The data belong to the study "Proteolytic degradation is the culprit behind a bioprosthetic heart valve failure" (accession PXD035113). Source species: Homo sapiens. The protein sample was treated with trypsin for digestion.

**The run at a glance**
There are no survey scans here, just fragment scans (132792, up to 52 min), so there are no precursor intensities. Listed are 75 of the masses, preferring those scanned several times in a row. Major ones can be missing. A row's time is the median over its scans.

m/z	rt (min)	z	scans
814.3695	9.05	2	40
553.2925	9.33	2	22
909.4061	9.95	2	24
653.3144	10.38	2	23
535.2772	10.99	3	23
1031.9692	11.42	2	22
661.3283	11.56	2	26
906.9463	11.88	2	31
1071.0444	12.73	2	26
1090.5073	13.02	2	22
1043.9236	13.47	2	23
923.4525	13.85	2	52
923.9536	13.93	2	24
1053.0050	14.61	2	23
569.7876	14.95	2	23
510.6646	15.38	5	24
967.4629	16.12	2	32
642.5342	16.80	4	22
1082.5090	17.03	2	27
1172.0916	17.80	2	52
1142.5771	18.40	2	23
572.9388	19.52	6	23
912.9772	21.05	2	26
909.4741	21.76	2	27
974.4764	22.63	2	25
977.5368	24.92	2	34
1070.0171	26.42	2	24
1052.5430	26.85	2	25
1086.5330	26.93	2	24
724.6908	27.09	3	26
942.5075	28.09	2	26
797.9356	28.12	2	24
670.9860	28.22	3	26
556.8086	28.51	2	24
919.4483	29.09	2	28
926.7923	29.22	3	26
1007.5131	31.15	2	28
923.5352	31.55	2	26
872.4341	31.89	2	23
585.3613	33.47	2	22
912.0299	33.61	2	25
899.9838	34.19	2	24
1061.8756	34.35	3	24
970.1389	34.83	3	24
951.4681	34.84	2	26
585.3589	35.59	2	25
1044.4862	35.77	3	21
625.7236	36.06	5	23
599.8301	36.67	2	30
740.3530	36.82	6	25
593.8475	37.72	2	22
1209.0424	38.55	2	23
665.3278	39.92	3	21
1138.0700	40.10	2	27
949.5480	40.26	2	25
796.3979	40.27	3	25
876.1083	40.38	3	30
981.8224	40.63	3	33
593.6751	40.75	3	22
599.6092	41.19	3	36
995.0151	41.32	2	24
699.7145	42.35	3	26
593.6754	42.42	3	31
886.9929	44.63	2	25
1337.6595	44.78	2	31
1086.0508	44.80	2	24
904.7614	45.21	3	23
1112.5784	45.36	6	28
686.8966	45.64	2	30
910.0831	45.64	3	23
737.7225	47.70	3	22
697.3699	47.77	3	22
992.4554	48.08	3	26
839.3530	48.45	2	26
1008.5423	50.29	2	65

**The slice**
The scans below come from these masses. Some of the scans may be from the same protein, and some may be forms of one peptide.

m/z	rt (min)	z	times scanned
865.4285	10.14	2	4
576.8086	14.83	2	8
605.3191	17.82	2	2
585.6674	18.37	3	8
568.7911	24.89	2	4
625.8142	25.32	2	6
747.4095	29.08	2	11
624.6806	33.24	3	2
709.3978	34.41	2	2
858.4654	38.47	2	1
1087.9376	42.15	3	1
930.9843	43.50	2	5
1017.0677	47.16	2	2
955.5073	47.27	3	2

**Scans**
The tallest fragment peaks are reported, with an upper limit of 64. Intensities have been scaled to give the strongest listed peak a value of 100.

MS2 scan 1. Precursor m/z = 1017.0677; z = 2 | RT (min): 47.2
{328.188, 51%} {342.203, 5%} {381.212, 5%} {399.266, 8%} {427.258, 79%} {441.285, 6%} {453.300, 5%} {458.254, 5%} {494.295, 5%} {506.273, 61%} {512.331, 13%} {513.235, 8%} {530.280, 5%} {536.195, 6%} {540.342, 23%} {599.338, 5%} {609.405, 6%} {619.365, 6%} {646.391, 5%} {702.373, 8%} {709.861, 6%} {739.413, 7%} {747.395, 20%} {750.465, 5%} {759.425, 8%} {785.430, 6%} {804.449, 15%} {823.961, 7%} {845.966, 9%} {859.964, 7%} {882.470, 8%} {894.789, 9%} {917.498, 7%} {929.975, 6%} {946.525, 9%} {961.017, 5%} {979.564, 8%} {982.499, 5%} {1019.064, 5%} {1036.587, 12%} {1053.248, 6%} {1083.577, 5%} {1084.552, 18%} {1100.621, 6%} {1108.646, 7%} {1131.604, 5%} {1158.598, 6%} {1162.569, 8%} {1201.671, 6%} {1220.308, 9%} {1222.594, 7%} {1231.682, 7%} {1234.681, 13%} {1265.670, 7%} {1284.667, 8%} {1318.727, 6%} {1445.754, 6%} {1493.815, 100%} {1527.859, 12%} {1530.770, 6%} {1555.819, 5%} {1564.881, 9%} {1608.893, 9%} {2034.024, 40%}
Proposed peptide: DLVVLPLSITTDFIPSFR
Conf.: good, 90%
Alternative assignments: none in contention
Labelled peaks: b3 328.188; b4 427.258; y4 506.273; b5 540.342; y5 619.365; y13 2+ 747.395; b7 750.465; y8 982.499; y11-H2O 1265.670; y13 1493.815; b14 1527.859

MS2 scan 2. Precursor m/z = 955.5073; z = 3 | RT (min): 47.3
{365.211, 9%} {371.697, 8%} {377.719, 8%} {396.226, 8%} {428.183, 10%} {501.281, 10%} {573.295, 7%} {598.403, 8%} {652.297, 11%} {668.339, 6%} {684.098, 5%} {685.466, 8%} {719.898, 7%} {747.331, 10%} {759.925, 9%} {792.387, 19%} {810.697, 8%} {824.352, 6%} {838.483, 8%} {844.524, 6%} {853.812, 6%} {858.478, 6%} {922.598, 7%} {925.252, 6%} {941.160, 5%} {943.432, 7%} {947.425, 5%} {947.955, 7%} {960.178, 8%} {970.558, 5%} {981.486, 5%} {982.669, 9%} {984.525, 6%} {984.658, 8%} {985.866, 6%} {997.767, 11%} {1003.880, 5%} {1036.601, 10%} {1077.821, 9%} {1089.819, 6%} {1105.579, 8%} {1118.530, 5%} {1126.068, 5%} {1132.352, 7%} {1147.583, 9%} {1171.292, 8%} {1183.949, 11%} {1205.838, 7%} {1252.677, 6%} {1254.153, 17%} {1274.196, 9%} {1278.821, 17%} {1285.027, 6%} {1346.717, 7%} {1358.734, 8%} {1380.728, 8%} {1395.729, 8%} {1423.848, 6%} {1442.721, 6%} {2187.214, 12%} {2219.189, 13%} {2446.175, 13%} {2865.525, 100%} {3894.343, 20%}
Proposed peptide: WEDPGKQLYN[+0.9840]VEATSYALLALLQLK
Conf.: speculative, 30%
Alternative assignments: WEDPGKQ[+0.9840]LYNVEATSYALLALLQLK [speculative, 25%]; another sequence or form [tentative, 45%]
The site of the modification is ambiguous.
Labelled peaks for the first candidate: y6 685.466; b7-NH3 824.352; y9 982.669; b20 2+ 1126.068

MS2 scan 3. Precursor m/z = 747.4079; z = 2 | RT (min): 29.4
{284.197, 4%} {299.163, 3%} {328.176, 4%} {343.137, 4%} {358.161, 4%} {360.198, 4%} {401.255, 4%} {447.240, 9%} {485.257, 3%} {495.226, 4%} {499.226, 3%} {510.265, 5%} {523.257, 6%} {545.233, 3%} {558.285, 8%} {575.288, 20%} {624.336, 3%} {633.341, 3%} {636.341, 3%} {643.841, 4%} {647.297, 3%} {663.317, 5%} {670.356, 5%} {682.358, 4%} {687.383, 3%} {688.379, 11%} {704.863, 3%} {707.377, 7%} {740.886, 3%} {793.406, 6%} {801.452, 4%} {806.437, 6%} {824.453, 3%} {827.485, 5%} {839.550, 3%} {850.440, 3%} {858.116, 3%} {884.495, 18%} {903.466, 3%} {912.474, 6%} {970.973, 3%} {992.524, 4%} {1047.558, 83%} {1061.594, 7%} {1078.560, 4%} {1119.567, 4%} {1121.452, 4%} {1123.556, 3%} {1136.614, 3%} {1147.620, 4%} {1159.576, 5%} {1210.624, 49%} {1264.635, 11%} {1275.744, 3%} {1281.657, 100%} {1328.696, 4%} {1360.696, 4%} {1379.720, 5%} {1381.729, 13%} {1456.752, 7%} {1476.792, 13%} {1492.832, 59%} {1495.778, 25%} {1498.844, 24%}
Proposed peptide: LVAYYT[-18.0106]LIGASGQR
Conf.: good, 90%
Alternative assignments: none in contention
Labelled peaks: b3 284.197; y3 360.198; internal YYT[-18.0106]L 523.257; y6 575.288; y7-H2O 670.356; y13-NH3 2+ 682.358; y7 688.379; y8 801.452; b7 806.437; y9 884.495; y10 1047.558; y11 1210.624; y12-NH3 1264.635; y12 1281.657

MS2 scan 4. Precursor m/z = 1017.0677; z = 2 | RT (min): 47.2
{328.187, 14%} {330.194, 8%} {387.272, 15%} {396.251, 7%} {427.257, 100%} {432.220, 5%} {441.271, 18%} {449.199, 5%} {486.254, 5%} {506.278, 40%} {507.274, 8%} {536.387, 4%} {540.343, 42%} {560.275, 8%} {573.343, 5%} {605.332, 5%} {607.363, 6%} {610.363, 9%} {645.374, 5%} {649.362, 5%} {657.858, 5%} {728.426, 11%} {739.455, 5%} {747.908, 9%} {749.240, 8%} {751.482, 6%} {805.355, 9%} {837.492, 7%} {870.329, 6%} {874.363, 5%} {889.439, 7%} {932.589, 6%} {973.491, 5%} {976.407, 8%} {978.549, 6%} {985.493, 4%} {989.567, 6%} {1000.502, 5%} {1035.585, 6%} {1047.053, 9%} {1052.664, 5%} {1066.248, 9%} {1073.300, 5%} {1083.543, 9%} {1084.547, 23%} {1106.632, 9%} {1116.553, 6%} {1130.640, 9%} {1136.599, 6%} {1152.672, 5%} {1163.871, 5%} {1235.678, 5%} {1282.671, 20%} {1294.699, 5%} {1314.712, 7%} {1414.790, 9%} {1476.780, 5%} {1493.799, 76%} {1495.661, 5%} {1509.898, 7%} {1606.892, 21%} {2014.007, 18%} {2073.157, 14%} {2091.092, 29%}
The same precursor as scan 1 and at about the same time. Recurring here: that scan's b3, b4, b5, y4 and y13.
Proposed peptide: DLVVLPLSITTDFIPSFR
Conf.: good, 90%
Alternative assignments: none in contention
Labelled peaks: b3 328.187; b4 427.257; y4 506.278; b5 540.343; b8 837.492; b9-H2O 932.589; y9 1083.543; b11 1152.672; b13 1414.790; y13-NH3 1476.780; y13 1493.799; y14 1606.892

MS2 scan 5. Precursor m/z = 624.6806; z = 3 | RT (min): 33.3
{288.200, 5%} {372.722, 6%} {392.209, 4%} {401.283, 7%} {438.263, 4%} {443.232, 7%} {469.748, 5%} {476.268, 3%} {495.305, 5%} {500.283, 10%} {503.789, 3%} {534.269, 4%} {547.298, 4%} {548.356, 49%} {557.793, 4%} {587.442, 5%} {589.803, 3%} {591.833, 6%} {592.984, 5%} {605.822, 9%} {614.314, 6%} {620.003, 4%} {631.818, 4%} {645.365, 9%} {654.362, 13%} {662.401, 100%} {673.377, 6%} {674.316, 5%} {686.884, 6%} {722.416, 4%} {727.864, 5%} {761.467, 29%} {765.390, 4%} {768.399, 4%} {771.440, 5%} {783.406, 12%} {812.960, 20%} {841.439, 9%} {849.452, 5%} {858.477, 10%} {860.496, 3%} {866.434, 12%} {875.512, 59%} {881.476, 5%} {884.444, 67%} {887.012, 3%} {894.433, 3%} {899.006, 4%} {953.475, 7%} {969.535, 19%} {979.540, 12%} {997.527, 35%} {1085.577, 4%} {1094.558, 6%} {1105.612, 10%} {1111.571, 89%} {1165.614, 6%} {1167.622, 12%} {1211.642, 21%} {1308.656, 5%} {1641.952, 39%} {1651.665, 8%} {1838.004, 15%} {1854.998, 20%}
Proposed peptide: TELRPGETLNVNFLLR
Conf.: firm, 99%
Alternative assignments: none in contention
Labelled peaks: y2 288.200; y6-NH3 2+ 372.722; b7 2+ 392.209; y3 401.283; y7 2+ 438.263; b4 500.283; y4 548.356; b11 2+ 605.822; y5-NH3 645.365; b6 654.362; y5 662.401; y12 2+ 686.884; b13-NH3 2+ 727.864; y6 761.467; b7-H2O 765.390; b7 783.406; y14-NH3 2+ 812.960; b15 2+ 849.452; y7-NH3 858.477; b8-H2O 866.434; y7 875.512; b8 884.444; a9 969.535; b9-H2O 979.540; b9 997.527; b10-NH3 1094.558; b10 1111.571; y14 1641.952

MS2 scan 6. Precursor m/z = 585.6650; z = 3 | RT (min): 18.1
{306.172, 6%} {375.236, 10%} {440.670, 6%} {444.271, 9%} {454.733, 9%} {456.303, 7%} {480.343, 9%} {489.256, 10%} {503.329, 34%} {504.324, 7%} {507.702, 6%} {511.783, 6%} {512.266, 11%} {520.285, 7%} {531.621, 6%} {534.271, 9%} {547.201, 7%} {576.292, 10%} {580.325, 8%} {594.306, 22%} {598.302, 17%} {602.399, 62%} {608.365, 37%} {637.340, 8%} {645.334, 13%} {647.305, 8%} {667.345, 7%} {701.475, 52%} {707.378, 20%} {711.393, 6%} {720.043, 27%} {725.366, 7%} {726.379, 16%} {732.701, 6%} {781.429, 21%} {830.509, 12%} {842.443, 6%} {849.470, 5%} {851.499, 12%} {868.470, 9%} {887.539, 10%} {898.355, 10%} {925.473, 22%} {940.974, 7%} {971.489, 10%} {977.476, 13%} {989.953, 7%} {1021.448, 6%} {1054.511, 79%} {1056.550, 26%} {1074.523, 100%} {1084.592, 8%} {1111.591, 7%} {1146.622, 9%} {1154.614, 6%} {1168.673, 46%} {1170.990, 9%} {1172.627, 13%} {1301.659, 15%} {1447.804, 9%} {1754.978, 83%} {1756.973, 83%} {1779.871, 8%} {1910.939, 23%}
Proposed peptide: RIPIEDGSGEVVLSRK
Conf.: good, 90%
Alternative assignments: none in contention
Labelled peaks: y8 2+ 444.271; b9-NH3 2+ 454.733; y4 503.329; y5 602.399; y6 701.475; b6-NH3 707.378; b7 781.429; y7 830.509; y8 887.539; b9 925.473; b10 1054.511; y11 1146.622; parent 1754.978

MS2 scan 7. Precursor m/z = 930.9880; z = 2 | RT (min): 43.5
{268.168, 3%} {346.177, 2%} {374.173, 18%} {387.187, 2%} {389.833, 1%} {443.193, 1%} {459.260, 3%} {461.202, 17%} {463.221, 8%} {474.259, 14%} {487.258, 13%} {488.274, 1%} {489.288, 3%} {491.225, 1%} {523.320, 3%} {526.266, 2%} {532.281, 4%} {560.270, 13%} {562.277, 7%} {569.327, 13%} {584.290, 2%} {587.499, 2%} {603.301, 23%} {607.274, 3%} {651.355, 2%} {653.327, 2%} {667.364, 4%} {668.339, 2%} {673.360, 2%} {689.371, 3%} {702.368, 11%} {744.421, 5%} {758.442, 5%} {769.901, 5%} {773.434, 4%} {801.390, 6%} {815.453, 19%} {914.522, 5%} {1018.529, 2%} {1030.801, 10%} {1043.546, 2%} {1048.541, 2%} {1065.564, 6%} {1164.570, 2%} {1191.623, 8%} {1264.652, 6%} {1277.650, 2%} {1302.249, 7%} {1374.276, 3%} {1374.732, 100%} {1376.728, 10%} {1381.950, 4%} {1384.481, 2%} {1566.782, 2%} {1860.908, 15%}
Proposed peptide: [-18.0106]-EYVLPSFEVIVEPTEK
Conf.: fair, 75%
Alternative assignments: another sequence or form [speculative, 25%]
Labelled peaks: a3 346.177; b3 374.173; a4 459.260; internal PSFE 461.202; internal SFEV 463.221; y4 474.259; b4 487.258; internal PSFEV 560.270; y5 603.301; b6-H2O 653.327; internal PSFEVI 673.360; y6 702.368; y7 815.453; y8 914.522; y11 1277.650; y12 1374.732

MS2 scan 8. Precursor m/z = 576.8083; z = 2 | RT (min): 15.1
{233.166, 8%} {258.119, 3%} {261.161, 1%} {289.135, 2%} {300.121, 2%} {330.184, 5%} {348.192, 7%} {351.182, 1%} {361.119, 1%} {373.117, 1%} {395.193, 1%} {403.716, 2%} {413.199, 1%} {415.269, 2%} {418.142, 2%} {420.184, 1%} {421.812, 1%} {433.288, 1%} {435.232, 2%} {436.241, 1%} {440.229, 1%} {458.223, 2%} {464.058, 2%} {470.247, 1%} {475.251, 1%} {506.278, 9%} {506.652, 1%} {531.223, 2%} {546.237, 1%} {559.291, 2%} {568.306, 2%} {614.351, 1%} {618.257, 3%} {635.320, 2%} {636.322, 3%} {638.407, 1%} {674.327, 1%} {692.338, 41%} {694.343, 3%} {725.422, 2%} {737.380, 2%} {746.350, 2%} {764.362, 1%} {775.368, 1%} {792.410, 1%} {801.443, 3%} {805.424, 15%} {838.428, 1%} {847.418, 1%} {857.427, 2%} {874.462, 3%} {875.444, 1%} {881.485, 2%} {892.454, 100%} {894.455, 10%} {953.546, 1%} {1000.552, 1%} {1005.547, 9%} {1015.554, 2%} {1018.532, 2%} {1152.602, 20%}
Proposed peptide: FISLGEAC[+57.0215]KK
Conf.: firm, 99%
Alternative assignments: none in contention
Labelled peaks: a2 233.166; b2 261.161; internal C[+57.0215]K 289.135; b3-H2O 330.184; b3 348.192; internal EAC[+57.0215] 361.119; internal GEAC[+57.0215] 418.142; y3 435.232; y4 506.278; y5 635.320; y6-H2O 674.327; y6 692.338; y7 805.424; y8-H2O 874.462; y8-NH3 875.444; y8 892.454; y9 1005.547; parent 1152.602

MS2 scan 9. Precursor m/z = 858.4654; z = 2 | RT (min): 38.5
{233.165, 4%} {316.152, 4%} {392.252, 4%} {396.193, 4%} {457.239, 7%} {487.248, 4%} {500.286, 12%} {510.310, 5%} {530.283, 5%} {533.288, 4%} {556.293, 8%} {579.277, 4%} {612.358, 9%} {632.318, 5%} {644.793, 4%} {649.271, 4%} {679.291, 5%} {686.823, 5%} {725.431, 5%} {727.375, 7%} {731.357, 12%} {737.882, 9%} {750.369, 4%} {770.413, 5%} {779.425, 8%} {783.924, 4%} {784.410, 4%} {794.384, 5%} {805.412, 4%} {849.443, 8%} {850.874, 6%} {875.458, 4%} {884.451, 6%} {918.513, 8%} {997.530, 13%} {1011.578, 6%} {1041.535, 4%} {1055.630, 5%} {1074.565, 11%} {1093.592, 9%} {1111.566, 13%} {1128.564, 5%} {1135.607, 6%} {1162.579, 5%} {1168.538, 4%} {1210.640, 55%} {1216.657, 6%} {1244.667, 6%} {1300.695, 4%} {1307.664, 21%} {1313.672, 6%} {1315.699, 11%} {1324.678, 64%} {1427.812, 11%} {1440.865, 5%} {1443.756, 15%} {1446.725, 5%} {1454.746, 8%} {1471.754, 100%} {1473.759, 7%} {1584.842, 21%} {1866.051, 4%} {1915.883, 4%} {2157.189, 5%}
Relative to scan 5, this peptide measures about 156.10 Da lighter. Recurring here: scan 5's b4, b8, b9 and b10. Moved by the same mass: that scan's y4 to 392.252 (y3 here).
Proposed peptide: TELRPGETLNVNFLL
Conf.: good, 90%
Alternative assignments: none in contention
Labelled peaks: y3 392.252; b4 500.286; b10 2+ 556.293; b13-H2O 2+ 727.375; b14-H2O 2+ 783.924; b14-NH3 2+ 784.410; b8 884.451; b9 997.530; b10 1111.566; b11 1210.640; y11 1216.657; b12-NH3 1307.664; b12 1324.678; a13 1443.756; b13-NH3 1454.746; b13 1471.754; b14 1584.842

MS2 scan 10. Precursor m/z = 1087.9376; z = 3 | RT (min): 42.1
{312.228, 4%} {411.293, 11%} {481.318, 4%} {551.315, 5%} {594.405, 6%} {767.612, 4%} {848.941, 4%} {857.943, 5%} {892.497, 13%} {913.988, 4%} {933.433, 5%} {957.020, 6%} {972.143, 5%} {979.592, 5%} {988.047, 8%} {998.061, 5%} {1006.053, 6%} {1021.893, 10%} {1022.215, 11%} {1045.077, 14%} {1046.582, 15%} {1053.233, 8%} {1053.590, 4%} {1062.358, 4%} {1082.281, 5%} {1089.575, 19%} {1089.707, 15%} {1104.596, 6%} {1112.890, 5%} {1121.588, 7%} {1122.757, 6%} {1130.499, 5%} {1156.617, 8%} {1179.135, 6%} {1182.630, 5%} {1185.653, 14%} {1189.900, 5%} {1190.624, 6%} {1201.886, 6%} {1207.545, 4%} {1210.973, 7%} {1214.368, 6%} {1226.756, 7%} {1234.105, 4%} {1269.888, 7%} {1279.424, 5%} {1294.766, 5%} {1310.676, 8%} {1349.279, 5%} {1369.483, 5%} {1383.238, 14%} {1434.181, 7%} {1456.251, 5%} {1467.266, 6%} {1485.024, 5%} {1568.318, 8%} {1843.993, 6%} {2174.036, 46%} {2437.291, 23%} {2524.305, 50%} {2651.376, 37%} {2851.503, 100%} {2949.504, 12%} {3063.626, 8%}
Proposed peptide: VVLVSLQSGYLFIQTDKTIYTPGSTVLYR
Conf.: good, 90%
Alternative assignments: none in contention
Labelled peaks: b3 312.228; b4 411.293; y15-H2O 2+ 848.941; y15 2+ 857.943; y8 892.497; b18-H2O 2+ 988.047; b19-NH3 2+ 1045.077; b10 1046.582; b19 2+ 1053.590; y10 1156.617; b21 2+ 1185.653; y26-NH3 2+ 1467.266; y23 2651.376; y25 2851.503; y27 3063.626

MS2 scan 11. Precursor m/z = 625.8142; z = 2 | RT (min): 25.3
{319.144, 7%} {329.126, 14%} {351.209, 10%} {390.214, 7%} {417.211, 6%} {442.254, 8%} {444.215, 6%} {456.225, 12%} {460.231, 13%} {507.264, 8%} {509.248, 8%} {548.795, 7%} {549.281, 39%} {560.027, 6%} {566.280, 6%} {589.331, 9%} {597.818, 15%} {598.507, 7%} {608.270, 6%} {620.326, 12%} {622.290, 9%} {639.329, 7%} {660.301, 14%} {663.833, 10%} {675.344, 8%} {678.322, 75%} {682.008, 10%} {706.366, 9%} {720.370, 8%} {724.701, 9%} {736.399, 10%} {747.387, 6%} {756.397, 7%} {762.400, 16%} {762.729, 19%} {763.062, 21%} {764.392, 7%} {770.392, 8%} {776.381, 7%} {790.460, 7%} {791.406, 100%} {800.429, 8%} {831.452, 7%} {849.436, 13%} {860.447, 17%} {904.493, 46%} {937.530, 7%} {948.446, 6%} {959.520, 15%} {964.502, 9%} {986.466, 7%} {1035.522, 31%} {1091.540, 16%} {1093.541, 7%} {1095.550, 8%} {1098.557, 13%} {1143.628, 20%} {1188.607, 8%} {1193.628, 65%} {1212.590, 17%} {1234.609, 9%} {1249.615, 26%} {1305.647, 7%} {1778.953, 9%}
Proposed peptide: NTMILEIC[+57.0215]TR
Conf.: firm, 99%
Alternative assignments: none in contention
Labelled peaks: a3 319.144; b3-H2O 329.126; y4 549.281; y5 678.322; y6 791.406; y7 904.493; y8 1035.522

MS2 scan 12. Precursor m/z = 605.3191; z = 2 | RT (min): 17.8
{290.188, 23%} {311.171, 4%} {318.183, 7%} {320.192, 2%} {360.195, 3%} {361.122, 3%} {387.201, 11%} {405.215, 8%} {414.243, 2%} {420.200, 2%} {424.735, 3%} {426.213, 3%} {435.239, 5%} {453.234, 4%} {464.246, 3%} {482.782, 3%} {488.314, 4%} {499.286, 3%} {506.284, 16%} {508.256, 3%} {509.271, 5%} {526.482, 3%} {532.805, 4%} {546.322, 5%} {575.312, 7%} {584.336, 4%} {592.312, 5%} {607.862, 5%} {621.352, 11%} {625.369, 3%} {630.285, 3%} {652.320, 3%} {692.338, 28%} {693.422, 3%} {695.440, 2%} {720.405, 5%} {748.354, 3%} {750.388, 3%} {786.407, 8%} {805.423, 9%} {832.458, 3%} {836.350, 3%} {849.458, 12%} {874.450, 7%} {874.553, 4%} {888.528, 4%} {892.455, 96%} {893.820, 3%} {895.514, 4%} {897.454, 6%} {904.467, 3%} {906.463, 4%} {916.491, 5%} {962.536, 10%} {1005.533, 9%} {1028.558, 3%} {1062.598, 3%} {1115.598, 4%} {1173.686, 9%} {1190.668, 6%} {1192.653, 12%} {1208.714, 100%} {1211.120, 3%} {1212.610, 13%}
Relative to scan 8, the neutral mass is about 57.02 Da heavier. Recurring here: scan 8's y3, y4, y6, y7, y8 and y9. Shifted by that mass: scan 8's b2 to 318.183, b3 to 405.215.
Proposed peptide: [+57.0215]-FISLGEAC[+57.0215]KK
Conf.: good, 85%
Alternative assignments: another sequence or form [speculative, 15%]
Labelled peaks: a2 290.188; b2 318.183; b3-H2O 387.201; b3 405.215; y3 435.239; y4 506.284; b5 575.312; y6 692.338; y7 805.423; y8-H2O 874.450; y8 892.455; y9 1005.533

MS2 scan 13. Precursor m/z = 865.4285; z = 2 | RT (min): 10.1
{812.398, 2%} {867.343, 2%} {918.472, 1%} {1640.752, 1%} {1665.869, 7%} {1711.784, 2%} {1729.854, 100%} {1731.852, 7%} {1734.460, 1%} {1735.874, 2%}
Proposed peptide: SEDRQPVP[+15.9949]GQQMTLK
Conf.: tentative, 50%
Alternative assignments: SEDRQPVPGQQM[+15.9949]TLK [speculative, 10%]; another sequence or form [tentative, 40%]
The site of the modification is ambiguous.
Labelled peaks for the first candidate: b7 812.398; y8 918.472; parent 1729.854

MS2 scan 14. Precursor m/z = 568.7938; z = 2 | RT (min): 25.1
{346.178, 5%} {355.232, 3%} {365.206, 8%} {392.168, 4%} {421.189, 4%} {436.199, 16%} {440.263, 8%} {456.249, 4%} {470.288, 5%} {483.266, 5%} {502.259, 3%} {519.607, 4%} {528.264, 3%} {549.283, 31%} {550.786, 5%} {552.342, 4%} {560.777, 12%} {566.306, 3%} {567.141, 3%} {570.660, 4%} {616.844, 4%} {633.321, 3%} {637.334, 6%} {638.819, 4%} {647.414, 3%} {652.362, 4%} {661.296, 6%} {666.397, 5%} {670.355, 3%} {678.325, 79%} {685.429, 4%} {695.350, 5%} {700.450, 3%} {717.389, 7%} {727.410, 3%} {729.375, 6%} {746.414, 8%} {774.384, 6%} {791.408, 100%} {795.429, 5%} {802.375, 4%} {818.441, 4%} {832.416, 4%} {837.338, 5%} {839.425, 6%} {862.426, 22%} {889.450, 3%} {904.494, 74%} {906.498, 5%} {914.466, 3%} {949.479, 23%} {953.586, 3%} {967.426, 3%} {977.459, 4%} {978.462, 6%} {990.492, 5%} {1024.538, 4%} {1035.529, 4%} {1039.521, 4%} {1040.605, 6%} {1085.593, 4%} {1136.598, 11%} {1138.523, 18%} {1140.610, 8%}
Compared with scan 11, this peptide measures about 114.04 Da lighter. The peaks in common include that scan's y4, y5, y6, y7 and y8.
Proposed peptide: TMILEIC[+57.0215]TR
Conf.: firm, 99%
Alternative assignments: none in contention
Labelled peaks: b3 346.178; y3 436.199; y4 549.283; y5-NH3 661.296; y5 678.325; y6-NH3 774.384; y6 791.408; y7 904.494; y8 1035.529

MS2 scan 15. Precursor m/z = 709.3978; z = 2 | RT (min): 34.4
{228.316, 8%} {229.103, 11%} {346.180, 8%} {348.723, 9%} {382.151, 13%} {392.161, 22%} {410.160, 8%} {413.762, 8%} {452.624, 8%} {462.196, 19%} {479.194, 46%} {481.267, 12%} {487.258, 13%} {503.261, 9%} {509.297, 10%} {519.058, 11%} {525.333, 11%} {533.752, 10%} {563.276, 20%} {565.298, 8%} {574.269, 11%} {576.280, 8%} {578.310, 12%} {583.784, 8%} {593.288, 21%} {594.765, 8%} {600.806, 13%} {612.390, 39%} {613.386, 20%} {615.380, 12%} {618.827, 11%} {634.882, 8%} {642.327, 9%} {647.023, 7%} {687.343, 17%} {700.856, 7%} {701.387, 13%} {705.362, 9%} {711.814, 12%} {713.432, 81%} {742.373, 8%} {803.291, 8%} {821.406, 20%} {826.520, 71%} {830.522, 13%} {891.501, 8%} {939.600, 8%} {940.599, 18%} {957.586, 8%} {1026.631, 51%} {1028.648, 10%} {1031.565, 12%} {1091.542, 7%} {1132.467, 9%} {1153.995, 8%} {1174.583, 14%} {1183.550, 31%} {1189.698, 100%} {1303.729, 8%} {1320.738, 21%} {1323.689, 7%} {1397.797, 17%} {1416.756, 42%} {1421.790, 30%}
Proposed peptide: PMYSIITPNILR
Conf.: firm, 99%
Alternative assignments: none in contention
Labelled peaks: b2 229.103; b3 392.161; y7 2+ 413.762; b4 479.194; b5-H2O 574.269; y5 612.390; b6-H2O 687.343; b6 705.362; y6 713.432; y7 826.520; y8 939.600; y9 1026.631; y10 1189.698; y11-NH3 1303.729; y11 1320.738

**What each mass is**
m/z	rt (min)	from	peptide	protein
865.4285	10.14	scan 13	SEDRQPVP[+15.9949]GQQMTLK (uncertain)	C3, if the peptide is right
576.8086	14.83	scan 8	FISLGEAC[+57.0215]KK	C3
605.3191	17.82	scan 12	[+57.0215]-FISLGEAC[+57.0215]KK	C3
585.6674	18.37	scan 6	RIPIEDGSGEVVLSRK	C3
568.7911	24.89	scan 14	TMILEIC[+57.0215]TR	C3
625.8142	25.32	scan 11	NTMILEIC[+57.0215]TR	C3
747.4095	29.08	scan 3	LVAYYT[-18.0106]LIGASGQR	C3
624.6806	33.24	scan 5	TELRPGETLNVNFLLR	C3
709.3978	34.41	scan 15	PMYSIITPNILR	C3
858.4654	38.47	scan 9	TELRPGETLNVNFLL	C3
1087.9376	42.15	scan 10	VVLVSLQSGYLFIQTDKTIYTPGSTVLYR	C3
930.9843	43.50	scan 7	[-18.0106]-EYVLPSFEVIVEPTEK (uncertain)	C3, if the peptide is right
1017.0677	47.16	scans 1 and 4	DLVVLPLSITTDFIPSFR	C3
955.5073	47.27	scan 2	WEDPGKQLYN[+0.9840]VEATSYALLALLQLK (only a guess)	C3, if the peptide is right

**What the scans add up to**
- Scans 1, 3, 4, 5, 6, 8, 9, 10, 11, 12, 14 and 15: 10 peptides of Complement C3 (C3, P01024). These scans cover residues 24-35, 120-148, 290-305, 463-478, 513-544, 713-722 and 1382-1391 of its 1663 residues. Scans 2, 7 and 13 may belong here too.